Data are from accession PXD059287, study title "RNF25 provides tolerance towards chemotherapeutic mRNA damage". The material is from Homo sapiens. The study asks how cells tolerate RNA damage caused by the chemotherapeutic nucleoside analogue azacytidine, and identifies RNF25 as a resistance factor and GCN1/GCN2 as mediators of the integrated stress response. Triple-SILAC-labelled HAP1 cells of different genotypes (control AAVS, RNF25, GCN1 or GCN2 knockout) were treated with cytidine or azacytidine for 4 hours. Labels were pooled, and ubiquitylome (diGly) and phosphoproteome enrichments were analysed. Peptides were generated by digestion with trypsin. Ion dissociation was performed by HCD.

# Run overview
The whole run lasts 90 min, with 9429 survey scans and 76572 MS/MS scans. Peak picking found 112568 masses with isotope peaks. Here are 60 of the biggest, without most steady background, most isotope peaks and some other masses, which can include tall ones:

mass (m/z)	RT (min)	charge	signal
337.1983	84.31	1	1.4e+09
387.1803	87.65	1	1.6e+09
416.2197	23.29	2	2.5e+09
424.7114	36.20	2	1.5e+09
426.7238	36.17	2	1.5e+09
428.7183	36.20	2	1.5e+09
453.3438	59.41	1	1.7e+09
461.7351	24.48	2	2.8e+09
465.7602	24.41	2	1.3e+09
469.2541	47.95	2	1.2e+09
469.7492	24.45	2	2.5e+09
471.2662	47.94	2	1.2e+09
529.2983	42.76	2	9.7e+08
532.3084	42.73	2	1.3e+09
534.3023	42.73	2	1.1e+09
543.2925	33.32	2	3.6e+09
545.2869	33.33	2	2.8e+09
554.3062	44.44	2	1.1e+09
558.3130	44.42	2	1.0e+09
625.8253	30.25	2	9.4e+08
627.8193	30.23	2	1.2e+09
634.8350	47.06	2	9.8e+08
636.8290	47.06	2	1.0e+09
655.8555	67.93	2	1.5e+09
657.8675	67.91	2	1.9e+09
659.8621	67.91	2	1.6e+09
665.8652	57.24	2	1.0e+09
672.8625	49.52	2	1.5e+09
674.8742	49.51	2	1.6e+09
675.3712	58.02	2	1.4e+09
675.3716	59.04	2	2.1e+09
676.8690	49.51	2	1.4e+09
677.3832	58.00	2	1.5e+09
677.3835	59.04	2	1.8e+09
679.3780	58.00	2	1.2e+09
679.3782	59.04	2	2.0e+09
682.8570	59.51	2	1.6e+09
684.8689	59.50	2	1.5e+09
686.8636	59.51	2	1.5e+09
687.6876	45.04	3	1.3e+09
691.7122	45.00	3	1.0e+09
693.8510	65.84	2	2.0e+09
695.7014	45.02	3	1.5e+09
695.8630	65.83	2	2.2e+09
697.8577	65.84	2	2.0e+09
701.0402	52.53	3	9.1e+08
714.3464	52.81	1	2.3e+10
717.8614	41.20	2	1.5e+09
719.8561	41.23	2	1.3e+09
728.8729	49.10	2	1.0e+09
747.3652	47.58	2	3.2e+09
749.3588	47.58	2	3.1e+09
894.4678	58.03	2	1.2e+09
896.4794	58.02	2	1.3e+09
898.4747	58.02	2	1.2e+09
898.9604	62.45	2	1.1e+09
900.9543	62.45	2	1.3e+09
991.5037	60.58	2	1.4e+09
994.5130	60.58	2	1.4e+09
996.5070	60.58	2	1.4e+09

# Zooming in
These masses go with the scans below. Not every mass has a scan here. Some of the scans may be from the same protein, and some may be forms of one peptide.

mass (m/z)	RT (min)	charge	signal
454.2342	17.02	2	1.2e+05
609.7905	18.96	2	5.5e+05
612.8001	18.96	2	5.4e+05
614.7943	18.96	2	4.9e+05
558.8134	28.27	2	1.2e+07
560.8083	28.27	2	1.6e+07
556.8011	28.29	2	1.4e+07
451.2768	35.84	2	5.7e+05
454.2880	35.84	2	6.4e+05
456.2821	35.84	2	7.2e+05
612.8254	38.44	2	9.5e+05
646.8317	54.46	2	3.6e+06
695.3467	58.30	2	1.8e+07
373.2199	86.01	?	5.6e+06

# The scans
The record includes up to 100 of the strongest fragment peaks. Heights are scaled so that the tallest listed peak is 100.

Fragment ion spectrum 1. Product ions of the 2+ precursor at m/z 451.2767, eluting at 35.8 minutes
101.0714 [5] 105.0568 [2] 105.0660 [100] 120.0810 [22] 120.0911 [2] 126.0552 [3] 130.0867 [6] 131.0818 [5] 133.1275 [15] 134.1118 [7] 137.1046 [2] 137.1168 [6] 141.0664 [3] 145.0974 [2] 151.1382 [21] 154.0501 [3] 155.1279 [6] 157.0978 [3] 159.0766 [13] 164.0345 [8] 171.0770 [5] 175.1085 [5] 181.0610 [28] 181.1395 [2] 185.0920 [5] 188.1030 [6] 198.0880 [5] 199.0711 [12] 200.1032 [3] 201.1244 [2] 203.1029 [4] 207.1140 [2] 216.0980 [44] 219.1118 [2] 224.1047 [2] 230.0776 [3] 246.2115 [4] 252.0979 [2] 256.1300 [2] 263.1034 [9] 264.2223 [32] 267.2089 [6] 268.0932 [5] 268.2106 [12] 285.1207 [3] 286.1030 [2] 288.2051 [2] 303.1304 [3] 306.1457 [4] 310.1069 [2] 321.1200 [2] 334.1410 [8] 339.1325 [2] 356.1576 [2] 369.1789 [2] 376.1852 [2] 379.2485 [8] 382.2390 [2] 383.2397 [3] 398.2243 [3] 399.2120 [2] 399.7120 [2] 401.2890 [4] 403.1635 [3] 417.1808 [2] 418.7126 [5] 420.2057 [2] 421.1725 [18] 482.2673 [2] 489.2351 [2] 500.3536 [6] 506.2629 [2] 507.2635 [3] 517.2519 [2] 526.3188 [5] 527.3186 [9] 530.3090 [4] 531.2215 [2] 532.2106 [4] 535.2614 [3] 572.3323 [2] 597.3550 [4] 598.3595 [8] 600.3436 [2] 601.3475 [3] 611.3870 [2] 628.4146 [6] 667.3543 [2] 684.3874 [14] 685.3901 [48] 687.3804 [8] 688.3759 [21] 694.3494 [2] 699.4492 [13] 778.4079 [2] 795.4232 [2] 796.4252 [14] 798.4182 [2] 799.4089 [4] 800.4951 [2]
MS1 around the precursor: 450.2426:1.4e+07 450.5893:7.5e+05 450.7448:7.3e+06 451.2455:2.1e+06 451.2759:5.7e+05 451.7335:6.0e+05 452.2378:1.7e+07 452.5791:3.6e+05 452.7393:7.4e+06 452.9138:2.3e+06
Putative peptide: TTAQVLIR, probability 90%
Source protein: Aldo-keto reductase family 1 member B1 (AKR1B1, P15121) (or a close relative)
Peak annotations: 699.4492 [y6], 500.3536 [y4], 628.4146 [y5], 175.1085 [a2], 185.0920 [b2-H2O], 101.0714 [immonium Q], 203.1029 [b2], 401.2890 [y3], 800.4951 [y7], 288.2051 [y2], 256.1300 [b3-H2O], 611.3870 [y5-NH3]

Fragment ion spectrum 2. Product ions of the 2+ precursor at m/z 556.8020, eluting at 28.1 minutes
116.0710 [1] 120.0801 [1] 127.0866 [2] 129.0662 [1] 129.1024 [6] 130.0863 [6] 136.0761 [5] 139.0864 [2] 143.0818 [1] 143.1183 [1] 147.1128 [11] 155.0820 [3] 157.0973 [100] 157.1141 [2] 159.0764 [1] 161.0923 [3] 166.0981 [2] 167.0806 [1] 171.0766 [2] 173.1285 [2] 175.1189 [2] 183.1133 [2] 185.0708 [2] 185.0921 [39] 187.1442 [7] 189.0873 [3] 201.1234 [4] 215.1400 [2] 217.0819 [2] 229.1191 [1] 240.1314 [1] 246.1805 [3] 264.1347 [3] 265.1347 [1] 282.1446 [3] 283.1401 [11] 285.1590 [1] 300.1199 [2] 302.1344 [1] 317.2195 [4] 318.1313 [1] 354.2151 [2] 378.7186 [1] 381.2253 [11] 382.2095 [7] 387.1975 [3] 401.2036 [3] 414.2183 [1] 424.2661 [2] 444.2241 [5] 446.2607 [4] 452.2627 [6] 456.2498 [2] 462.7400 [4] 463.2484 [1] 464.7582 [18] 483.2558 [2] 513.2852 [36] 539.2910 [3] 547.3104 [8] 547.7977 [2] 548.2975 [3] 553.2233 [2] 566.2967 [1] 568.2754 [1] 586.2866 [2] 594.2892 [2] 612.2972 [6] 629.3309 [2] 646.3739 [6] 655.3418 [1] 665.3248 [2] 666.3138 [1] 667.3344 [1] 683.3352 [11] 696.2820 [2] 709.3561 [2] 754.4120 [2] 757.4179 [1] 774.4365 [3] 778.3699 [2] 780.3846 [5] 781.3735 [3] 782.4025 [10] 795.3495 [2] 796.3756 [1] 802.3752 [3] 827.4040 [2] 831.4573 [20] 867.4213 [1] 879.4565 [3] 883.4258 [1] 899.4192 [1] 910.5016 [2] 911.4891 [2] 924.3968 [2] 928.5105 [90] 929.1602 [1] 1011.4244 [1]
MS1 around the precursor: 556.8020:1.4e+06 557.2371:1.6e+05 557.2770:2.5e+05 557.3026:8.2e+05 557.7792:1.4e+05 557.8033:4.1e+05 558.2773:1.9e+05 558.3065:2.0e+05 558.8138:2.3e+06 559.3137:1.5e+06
Putative peptide: SPPGQVTEAVK, probability 99%
Source protein: Aldo-keto reductase family 1 member B1 (AKR1B1, P15121)
Peak annotations: 157.0973 [a2], 928.5105 [y9], 185.0921 [b2], 513.2852 [y10^2], 831.4573 [y8], 464.7582 [y9^2], 147.1128 [y1], 283.1401 [internal PGQ], 547.3104 [y5], 382.2095 [internal PGQV], 129.1024 [y1-H2O], 130.0863 [y1-NH3], 612.2972 [internal PGQVTE], 646.3739 [y6], 201.1234 [internal VT], 317.2195 [y3], 446.2607 [y4], 774.4365 [y7], 246.1805 [y2], 264.1347 [b3-H2O], 155.0820 [internal PG], 282.1446 [b3], 401.2036 [internal VTEA], 910.5016 [y9-H2O], 911.4891 [y9-NH3], 456.2498 [y9-NH3^2], 483.2558 [internal PGQVT], 547.7977 [prec-H2O^2], 183.1133 [internal VT-H2O], 127.0866 [internal PG-CO], 173.1285 [internal VT-CO], 778.3699 [b8-H2O], 667.3344 [b7], 167.0806 [b2-H2O], 867.4213 [b9], 378.7186 [y7-H2O^2], 566.2967 [b6], 302.1344 [internal TEA]

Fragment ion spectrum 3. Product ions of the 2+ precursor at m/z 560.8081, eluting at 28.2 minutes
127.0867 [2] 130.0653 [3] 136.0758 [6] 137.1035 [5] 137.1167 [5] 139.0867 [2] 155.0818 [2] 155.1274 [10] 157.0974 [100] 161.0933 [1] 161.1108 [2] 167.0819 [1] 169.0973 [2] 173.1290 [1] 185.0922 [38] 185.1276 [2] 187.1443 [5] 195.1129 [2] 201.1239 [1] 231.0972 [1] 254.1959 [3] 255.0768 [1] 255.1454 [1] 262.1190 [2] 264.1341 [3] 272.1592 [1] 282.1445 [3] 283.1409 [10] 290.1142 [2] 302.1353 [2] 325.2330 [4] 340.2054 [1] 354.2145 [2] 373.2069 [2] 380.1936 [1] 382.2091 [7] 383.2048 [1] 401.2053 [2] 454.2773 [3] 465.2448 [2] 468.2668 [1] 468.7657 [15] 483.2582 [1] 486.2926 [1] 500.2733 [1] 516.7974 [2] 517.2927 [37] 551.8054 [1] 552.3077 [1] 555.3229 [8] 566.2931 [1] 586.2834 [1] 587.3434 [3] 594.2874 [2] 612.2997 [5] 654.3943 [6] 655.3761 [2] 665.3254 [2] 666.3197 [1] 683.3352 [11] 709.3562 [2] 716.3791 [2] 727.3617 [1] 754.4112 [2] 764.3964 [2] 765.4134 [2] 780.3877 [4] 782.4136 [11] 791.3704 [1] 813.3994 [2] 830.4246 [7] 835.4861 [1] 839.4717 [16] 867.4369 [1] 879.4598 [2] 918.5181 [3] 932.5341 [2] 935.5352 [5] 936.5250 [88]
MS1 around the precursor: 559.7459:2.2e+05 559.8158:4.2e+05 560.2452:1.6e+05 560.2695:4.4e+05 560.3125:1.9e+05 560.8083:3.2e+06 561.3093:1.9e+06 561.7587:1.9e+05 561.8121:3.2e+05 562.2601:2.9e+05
Compared with scan 2, the neutral mass is about 8.01 Da heavier. Shared peaks include that scan's b2, b3 and b6. Moved by the same mass: scan 2's y1 to 155.1274, y2 to 254.1959, y3 to 325.2330, y4 to 454.2773, y5 to 555.3229.
Putative peptide: SPPGQVTEAVK[+8.0142], probability 99%
Source protein: Aldo-keto reductase family 1 member B1 (AKR1B1, P15121)
Peak annotations: 157.0974 [a2], 936.5250 [y9], 185.0922 [b2], 517.2927 [y10^2], 839.4717 [y8], 468.7657 [y9^2], 283.1409 [internal PGQ], 155.1274 [y1], 555.3229 [y5], 382.2091 [internal PGQV], 654.3943 [y6], 137.1167 [y1-H2O], 612.2997 [internal PGQVTE], 325.2330 [y3], 454.2773 [y4], 254.1959 [y2], 264.1341 [b3-H2O], 282.1445 [b3], 918.5181 [y9-H2O], 155.0818 [internal PG], 401.2053 [internal VTEA], 302.1353 [internal TEA], 195.1129 [internal PP], 127.0867 [internal PG-CO], 201.1239 [internal VT], 483.2582 [internal PGQVT], 380.1936 [internal PPGQ], 566.2931 [b6], 167.0819 [b2-H2O], 173.1290 [internal VT-CO], 231.0972 [internal TE], 552.3077 [prec-H2O^2 isotope], 551.8054 [prec-H2O^2]

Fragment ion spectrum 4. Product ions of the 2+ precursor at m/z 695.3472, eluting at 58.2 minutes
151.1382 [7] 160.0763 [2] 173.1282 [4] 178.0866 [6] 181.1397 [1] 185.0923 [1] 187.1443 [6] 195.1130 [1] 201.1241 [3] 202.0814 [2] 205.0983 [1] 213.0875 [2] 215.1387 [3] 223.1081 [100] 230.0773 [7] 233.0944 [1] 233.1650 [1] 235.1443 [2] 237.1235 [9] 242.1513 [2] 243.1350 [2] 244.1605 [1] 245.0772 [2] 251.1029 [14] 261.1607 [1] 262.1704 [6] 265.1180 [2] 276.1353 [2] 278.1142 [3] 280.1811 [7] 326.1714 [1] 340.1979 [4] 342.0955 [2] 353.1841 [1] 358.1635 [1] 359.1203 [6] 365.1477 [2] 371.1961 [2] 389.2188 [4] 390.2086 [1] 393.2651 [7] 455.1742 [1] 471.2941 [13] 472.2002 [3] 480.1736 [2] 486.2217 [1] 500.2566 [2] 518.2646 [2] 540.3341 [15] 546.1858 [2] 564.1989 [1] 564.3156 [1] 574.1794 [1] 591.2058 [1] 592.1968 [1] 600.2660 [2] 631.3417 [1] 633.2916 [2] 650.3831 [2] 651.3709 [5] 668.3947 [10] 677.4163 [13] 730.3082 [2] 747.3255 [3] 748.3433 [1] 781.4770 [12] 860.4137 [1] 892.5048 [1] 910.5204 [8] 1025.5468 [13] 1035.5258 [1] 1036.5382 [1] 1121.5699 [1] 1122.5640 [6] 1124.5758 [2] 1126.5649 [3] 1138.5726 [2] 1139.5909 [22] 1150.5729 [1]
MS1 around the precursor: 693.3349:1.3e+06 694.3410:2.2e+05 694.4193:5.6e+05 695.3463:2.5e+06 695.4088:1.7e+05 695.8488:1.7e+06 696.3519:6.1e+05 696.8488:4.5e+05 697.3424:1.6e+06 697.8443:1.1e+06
Putative peptide: SYNDELQFLEK[+4.0251], probability 99%
Source protein: RNA-splicing ligase RtcB homolog (RTCB, Q9Y3I0)
Peak annotations: 223.1081 [a2], 1139.5909 [y9], 540.3341 [y4], 251.1029 [b2], 1025.5468 [y8], 781.4770 [y6], 668.3947 [y5], 910.5204 [y7], 280.1811 [y2], 151.1382 [y1], 393.2651 [y3], 230.0773 [internal ND], 1122.5640 [y9-NH3], 359.1203 [internal NDE], 262.1704 [y2-H2O], 651.3709 [y5-NH3], 389.2188 [internal LQF], 278.1142 [internal YN], 215.1387 [internal EL-CO], 650.3831 [y5-H2O], 518.2646 [internal ELQF], 242.1513 [internal LQ], 245.0772 [internal DE], 371.1961 [internal ELQ], 480.1736 [b4], 276.1353 [internal QF], 365.1477 [b3], 243.1350 [internal EL], 202.0814 [internal ND-CO], 892.5048 [y7-H2O], 486.2217 [internal DELQ], 1121.5699 [y9-H2O], 261.1607 [internal FL], 353.1841 [internal ELQ-H2O], 358.1635 [internal DEL], 233.1650 [internal FL-CO], 591.2058 [b5-H2O], 233.0944 [b2-H2O]

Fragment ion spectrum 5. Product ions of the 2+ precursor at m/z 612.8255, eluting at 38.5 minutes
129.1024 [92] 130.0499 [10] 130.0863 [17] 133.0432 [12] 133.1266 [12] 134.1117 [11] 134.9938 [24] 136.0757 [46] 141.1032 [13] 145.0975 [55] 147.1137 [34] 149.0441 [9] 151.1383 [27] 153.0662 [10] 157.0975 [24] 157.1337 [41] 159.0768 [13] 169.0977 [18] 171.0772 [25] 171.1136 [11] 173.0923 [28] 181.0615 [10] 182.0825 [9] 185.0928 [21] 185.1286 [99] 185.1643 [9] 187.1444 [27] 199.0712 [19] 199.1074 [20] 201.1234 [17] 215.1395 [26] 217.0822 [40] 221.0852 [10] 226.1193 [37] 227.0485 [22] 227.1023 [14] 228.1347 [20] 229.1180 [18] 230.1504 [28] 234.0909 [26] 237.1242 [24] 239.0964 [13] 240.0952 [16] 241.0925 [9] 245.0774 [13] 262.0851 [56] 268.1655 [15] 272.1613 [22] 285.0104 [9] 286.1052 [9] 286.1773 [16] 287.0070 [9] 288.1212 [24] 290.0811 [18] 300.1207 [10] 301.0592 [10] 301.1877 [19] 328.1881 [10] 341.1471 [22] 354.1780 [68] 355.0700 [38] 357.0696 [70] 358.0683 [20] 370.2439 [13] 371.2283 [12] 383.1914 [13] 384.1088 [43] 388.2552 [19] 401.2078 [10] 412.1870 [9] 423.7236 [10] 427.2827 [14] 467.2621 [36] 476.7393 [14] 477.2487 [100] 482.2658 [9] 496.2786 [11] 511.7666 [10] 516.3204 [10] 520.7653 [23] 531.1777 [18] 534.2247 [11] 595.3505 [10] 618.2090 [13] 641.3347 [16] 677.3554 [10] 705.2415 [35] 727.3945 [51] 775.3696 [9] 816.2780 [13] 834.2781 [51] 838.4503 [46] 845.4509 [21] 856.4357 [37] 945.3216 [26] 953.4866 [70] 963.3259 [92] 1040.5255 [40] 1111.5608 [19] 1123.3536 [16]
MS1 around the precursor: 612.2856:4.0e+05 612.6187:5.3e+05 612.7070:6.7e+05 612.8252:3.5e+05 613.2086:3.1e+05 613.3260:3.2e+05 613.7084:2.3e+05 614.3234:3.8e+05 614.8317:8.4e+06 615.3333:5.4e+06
Putative peptide: IASPEGQDYLK[+4.0251], probability 99%
Source protein: RNA-splicing ligase RtcB homolog (RTCB, Q9Y3I0)
Peak annotations: 477.2487 [y8^2], 185.1286 [b2], 953.4866 [y8], 727.3945 [y6], 136.0757 [immonium Y], 157.1337 [a2], 1040.5255 [y9], 856.4357 [y7], 151.1383 [y1], 520.7653 [y9^2], 272.1613 [b3], 1111.5608 [y10], 427.2827 [y3], 133.1266 [y1-H2O], 134.1117 [y1-NH3], 412.1870 [internal PEGQ]

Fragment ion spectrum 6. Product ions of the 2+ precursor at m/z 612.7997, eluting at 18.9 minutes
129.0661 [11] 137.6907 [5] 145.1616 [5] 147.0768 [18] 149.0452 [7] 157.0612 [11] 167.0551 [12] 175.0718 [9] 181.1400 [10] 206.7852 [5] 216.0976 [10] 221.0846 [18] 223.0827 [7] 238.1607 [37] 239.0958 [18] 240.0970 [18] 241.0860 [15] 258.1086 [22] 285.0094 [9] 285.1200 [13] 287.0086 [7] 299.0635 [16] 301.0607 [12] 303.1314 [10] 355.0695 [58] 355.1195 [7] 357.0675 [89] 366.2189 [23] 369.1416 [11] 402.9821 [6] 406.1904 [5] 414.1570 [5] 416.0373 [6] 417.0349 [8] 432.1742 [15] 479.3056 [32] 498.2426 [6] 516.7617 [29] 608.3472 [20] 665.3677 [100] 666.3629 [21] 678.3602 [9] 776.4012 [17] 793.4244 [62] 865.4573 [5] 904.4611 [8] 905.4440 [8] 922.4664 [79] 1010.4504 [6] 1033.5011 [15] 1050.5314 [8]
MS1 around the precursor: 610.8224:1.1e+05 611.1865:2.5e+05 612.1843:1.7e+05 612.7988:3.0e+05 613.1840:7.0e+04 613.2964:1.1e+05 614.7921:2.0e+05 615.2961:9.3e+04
Putative peptide: SSQEQGELQGR[+6.0201], probability 99%
Source protein: Huntingtin-interacting protein 1-related protein (HIP1R, O75146)
Peak annotations: 665.3677 [y6], 922.4664 [y8], 793.4244 [y7], 238.1607 [y2], 479.3056 [y4], 516.7617 [y9-H2O^2], 366.2189 [y3], 258.1086 [internal QE], 608.3472 [y5], 240.0970 [internal QE-H2O], 147.0768 [a2], 776.4012 [y7-NH3], 432.1742 [b4], 1033.5011 [y9-NH3], 285.1200 [b3-H2O], 157.0612 [b2-H2O], 216.0976 [internal SQ], 181.1400 [y1], 303.1314 [b3], 175.0718 [b2], 905.4440 [y8-NH3], 1050.5314 [y9], 904.4611 [y8-H2O], 414.1570 [b4-H2O]

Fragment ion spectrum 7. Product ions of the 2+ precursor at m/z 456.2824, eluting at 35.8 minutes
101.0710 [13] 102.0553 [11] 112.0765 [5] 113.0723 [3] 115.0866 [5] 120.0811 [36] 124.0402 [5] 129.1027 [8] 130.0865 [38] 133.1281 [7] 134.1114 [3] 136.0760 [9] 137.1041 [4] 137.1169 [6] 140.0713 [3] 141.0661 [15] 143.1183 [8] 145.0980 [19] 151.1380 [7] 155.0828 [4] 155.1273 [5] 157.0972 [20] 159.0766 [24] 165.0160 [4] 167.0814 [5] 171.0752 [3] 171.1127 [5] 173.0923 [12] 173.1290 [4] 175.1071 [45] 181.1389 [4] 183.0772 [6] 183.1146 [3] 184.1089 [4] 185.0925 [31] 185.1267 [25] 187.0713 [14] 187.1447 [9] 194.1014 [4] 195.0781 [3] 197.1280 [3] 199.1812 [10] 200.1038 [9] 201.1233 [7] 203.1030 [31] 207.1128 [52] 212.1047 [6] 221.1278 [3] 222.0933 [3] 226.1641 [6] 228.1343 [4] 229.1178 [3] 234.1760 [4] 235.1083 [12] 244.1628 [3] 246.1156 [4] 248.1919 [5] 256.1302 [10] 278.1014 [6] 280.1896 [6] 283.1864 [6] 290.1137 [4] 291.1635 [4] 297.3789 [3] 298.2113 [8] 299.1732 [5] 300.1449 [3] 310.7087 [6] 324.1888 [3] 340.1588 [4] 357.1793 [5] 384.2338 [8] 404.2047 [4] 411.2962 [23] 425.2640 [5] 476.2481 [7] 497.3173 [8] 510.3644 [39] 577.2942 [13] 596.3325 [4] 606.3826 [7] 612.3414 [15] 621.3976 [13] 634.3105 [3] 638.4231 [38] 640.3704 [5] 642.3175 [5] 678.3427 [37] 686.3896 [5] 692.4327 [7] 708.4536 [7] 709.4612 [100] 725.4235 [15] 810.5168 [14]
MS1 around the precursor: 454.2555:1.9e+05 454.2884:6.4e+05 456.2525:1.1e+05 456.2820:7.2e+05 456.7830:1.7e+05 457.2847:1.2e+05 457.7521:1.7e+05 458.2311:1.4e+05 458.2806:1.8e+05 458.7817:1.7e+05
Compared with scan 1, this peptide measures about 10.01 Da heavier. Shared peaks include that scan's b2. Moved by the same mass: that scan's y2 to 298.2113, y3 to 411.2962, y4 to 510.3644, y5 to 638.4231, y6 to 709.4612.
Putative peptide: TTAQVLIR[+10.0083], probability 99%
Source protein: Aldo-keto reductase family 1 member B1 (AKR1B1, P15121) (or a close relative)
Peak annotations: 709.4612 [y6], 175.1071 [a2], 510.3644 [y4], 638.4231 [y5], 203.1030 [b2], 185.0925 [b2-H2O], 185.1267 [y1], 411.2962 [y3], 101.0710 [immonium Q], 621.3976 [y5-NH3], 256.1302 [b3-H2O], 298.2113 [y2], 692.4327 [y6-NH3], 299.1732 [internal AQV]

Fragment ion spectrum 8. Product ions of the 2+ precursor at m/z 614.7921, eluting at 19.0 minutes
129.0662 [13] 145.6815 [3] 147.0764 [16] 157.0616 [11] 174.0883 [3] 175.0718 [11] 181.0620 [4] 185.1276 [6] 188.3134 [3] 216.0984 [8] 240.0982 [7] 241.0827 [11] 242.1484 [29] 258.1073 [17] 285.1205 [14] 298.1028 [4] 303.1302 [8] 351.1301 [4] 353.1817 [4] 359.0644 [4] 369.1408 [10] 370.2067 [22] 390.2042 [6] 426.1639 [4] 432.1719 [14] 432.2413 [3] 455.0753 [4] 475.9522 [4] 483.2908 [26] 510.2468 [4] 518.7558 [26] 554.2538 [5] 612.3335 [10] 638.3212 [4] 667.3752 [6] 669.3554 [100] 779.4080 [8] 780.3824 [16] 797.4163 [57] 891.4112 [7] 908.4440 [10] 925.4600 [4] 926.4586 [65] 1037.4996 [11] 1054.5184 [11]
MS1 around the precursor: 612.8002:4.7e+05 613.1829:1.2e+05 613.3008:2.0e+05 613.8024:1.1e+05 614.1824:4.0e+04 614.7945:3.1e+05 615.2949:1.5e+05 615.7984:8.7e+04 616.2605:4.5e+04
Compared with scan 6, this peptide measures about 3.98 Da heavier. Recurring here: scan 6's b2, b3 and b4. Shifted by that mass: that scan's y1 to 185.1276, y2 to 242.1484, y3 to 370.2067, y4 to 483.2908, y5 to 612.3335.
Putative peptide: SSQEQGELQGR[+10.0083], probability 99%
Source protein: Huntingtin-interacting protein 1-related protein (HIP1R, O75146)
Peak annotations: 669.3554 [y6], 926.4586 [y8], 797.4163 [y7], 242.1484 [y2], 483.2908 [y4], 518.7558 [y9-H2O^2], 370.2067 [y3], 258.1073 [internal QE], 780.3824 [y7-NH3], 147.0764 [a2], 285.1205 [b3-H2O], 432.1719 [b4], 157.0616 [b2-H2O], 1054.5184 [y9], 175.0718 [b2], 1037.4996 [y9-NH3], 612.3335 [y5], 908.4440 [y8-H2O], 216.0984 [internal SQ], 779.4080 [y7-H2O], 303.1302 [b3], 240.0982 [internal QE-H2O], 185.1276 [y1], 390.2042 [y7-H2O^2], 353.1817 [y3-NH3]

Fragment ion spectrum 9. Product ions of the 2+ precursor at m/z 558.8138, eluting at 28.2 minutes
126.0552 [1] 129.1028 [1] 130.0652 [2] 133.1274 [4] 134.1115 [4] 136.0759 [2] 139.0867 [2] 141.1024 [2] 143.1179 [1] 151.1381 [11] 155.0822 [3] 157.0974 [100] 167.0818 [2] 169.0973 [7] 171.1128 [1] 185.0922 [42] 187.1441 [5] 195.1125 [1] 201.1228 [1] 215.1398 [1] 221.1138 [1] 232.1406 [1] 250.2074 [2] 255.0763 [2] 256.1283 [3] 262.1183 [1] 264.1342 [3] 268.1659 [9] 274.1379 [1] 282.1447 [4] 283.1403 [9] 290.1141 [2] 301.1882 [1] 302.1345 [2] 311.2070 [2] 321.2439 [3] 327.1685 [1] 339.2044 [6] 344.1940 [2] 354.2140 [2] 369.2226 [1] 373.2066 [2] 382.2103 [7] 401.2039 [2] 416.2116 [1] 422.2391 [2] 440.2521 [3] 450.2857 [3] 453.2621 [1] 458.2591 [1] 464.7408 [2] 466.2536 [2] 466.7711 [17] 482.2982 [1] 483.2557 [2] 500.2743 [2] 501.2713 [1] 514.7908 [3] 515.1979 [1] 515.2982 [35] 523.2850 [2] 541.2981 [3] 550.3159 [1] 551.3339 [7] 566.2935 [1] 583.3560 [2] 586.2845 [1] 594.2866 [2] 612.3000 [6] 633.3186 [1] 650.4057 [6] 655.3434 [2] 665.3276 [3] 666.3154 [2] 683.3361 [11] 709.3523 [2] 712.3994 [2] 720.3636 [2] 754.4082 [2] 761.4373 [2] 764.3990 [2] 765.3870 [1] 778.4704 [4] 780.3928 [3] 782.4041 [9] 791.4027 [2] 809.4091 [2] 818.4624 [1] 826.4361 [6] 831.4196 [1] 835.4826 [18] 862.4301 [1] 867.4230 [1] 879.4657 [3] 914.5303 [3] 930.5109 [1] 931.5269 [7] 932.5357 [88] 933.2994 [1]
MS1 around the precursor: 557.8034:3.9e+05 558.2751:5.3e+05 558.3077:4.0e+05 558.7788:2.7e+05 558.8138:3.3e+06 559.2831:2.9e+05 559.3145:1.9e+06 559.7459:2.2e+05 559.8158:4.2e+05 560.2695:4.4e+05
Relative to scan 2, this peptide measures about 4.02 Da heavier. Shared peaks include that scan's b2, b3, b6 and b9. Shifted by that mass: scan 2's y1 to 151.1381, y2 to 250.2074, y3 to 321.2439, y4 to 450.2857, y5 to 551.3339.
Putative peptide: SPPGQVTEAVK[+4.0251], probability 99%
Source protein: Aldo-keto reductase family 1 member B1 (AKR1B1, P15121)
Peak annotations: 157.0974 [a2], 932.5357 [y9], 185.0922 [b2], 515.2982 [y10^2], 835.4826 [y8], 466.7711 [y9^2], 151.1381 [y1], 283.1403 [internal PGQ], 551.3339 [y5], 382.2103 [internal PGQV], 650.4057 [y6], 612.3000 [internal PGQVTE], 133.1274 [y1-H2O], 134.1115 [y1-NH3], 282.1447 [b3], 321.2439 [y3], 155.0822 [internal PG], 914.5303 [y9-H2O], 264.1342 [b3-H2O], 450.2857 [y4], 250.2074 [y2], 483.2557 [internal PGQVT], 401.2039 [internal VTEA], 167.0818 [b2-H2O], 302.1345 [internal TEA], 761.4373 [y7-NH3], 171.1128 [internal AV], 201.1228 [internal VT], 566.2935 [b6], 195.1125 [internal PP], 867.4230 [b9], 818.4624 [y8-NH3], 143.1179 [internal AV-CO], 458.2591 [y9-NH3^2]

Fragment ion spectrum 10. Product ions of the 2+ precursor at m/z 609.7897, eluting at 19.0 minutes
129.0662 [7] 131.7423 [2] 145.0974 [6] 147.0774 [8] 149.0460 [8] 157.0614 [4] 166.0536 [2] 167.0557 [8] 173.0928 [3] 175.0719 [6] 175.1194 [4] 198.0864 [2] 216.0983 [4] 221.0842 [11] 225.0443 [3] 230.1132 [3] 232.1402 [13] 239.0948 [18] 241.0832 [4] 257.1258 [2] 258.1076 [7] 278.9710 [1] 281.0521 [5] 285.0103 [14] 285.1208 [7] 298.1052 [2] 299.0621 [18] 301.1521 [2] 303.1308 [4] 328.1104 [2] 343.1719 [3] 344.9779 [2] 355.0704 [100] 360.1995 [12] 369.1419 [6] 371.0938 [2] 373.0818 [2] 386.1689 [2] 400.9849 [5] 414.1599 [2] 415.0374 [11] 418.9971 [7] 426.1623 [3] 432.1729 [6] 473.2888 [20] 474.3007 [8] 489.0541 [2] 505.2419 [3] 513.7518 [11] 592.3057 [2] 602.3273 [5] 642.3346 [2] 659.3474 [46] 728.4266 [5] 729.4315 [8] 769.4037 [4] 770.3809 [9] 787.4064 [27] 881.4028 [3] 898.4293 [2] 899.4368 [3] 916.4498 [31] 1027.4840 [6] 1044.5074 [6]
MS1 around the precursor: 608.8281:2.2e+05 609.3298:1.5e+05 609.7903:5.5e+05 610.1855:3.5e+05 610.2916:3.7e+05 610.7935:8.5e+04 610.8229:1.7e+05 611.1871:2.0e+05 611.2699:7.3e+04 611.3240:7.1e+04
Against scan 6, the neutral mass is about 6.02 Da lighter. Recurring here: scan 6's b2, b3 and b4. Moved by the same mass: that scan's y1 to 175.1194, y2 to 232.1402, y3 to 360.1995, y4 to 473.2888, y5 to 602.3273.
Putative peptide: SSQEQGELQGR, probability 99%
Source protein: Huntingtin-interacting protein 1-related protein (HIP1R, O75146)
Peak annotations: 659.3474 [y6], 916.4498 [y8], 787.4064 [y7], 473.2888 [y4], 232.1402 [y2], 360.1995 [y3], 513.7518 [y9-H2O^2], 770.3809 [y7-NH3], 147.0774 [a2], 258.1076 [internal QE], 285.1208 [b3-H2O], 175.0719 [b2], 1044.5074 [y9], 432.1729 [b4], 1027.4840 [y9-NH3], 602.3273 [y5], 216.0983 [internal SQ], 769.4037 [y7-H2O], 303.1308 [b3], 175.1194 [y1], 157.0614 [b2-H2O], 343.1719 [y3-NH3], 230.1132 [internal QE-CO], 386.1689 [internal QEQ], 414.1599 [b4-H2O], 198.0864 [internal SQ-H2O]

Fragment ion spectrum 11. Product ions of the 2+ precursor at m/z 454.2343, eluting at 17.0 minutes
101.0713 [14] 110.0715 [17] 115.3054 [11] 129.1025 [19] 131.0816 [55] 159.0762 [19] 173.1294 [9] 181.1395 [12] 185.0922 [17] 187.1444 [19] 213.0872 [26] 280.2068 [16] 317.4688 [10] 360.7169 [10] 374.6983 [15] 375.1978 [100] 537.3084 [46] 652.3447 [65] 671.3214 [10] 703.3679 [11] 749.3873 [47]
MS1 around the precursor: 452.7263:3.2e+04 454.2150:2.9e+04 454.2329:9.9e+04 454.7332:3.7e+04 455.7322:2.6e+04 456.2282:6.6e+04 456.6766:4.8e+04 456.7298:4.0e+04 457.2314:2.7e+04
Putative peptide: SAPDQEVR[+6.0201], probability 99%
Source protein: ADP-ribosylation factor-like protein 3 (ARL3, P36405)
Peak annotations: 375.1978 [y6^2], 131.0816 [a2], 749.3873 [y6], 537.3084 [y4], 213.0872 [internal PD], 159.0762 [b2], 185.0922 [internal PD-CO], 280.2068 [y2], 101.0713 [immonium Q], 181.1395 [y1]

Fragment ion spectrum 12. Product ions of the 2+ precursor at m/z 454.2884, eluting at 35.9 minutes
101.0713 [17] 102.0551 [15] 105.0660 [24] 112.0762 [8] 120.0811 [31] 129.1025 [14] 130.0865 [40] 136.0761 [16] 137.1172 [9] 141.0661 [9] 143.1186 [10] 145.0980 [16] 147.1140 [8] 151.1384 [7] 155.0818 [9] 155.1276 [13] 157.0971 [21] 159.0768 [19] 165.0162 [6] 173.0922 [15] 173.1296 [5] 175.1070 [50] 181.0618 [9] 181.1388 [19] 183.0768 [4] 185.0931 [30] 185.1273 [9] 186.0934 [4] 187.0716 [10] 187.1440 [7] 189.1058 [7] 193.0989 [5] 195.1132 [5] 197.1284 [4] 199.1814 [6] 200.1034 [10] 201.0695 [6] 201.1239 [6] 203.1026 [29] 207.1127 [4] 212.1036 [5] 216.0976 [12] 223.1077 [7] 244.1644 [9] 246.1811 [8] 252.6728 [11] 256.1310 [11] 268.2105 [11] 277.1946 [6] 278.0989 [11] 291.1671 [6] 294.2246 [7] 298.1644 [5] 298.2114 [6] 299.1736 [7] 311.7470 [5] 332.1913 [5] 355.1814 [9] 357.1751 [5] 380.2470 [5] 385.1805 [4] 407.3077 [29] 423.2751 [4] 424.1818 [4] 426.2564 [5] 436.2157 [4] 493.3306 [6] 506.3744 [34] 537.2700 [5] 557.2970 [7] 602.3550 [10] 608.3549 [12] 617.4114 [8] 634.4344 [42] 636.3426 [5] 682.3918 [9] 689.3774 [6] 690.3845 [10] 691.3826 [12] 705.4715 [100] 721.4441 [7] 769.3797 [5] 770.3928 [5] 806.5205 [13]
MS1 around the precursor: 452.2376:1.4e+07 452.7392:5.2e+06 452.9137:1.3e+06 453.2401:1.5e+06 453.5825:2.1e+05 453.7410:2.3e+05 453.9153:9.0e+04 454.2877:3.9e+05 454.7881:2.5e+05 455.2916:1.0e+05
Against scan 1, this peptide measures about 6.02 Da heavier. The peaks in common include that scan's b2. Moved by the same mass: that scan's y2 to 294.2246, y3 to 407.3077, y4 to 506.3744, y5 to 634.4344, y6 to 705.4715.
Putative peptide: TTAQVLIR[+6.0201], probability 99%
Source protein: Aldo-keto reductase family 1 member B1 (AKR1B1, P15121) (or a close relative)
Peak annotations: 705.4715 [y6], 175.1070 [a2], 634.4344 [y5], 506.3744 [y4], 185.0931 [b2-H2O], 407.3077 [y3], 203.1026 [b2], 181.1388 [y1], 101.0713 [immonium Q], 806.5205 [y7], 256.1310 [b3-H2O], 617.4114 [y5-NH3], 294.2246 [y2], 299.1736 [internal AQV], 277.1946 [y2-NH3]

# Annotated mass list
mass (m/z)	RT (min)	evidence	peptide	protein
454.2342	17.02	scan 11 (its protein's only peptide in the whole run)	SAPDQEVR[+6.0201]	ARL3 (rests on one peptide)
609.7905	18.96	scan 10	SSQEQGELQGR	HIP1R
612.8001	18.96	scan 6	SSQEQGELQGR[+6.0201]	HIP1R
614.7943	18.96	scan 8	SSQEQGELQGR[+10.0083]	HIP1R
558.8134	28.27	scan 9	SPPGQVTEAVK[+4.0251]	AKR1B1
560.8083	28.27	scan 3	SPPGQVTEAVK[+8.0142]	AKR1B1
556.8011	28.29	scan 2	SPPGQVTEAVK	AKR1B1
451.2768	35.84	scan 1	TTAQVLIR	AKR1B1 (or a close relative)
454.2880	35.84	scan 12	TTAQVLIR[+6.0201]	AKR1B1 (or a close relative)
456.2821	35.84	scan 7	TTAQVLIR[+10.0083]	AKR1B1 (or a close relative)
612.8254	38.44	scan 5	IASPEGQDYLK[+4.0251]	RTCB
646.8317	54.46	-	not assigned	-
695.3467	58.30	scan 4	SYNDELQFLEK[+4.0251]	RTCB
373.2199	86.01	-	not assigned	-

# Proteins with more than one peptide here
- Scans 1, 2, 3, 7, 9 and 12: 2 peptides of Aldo-keto reductase family 1 member B1 (AKR1B1, P15121). These scans cover residues 23-33 and 244-251 of its 316 residues. 1 of the peptides could also come from a close relative.
- Scans 4 and 5: 2 peptides of RNA-splicing ligase RtcB homolog (RTCB, Q9Y3I0). These scans cover residues 4-14 and 298-308 of its 505 residues.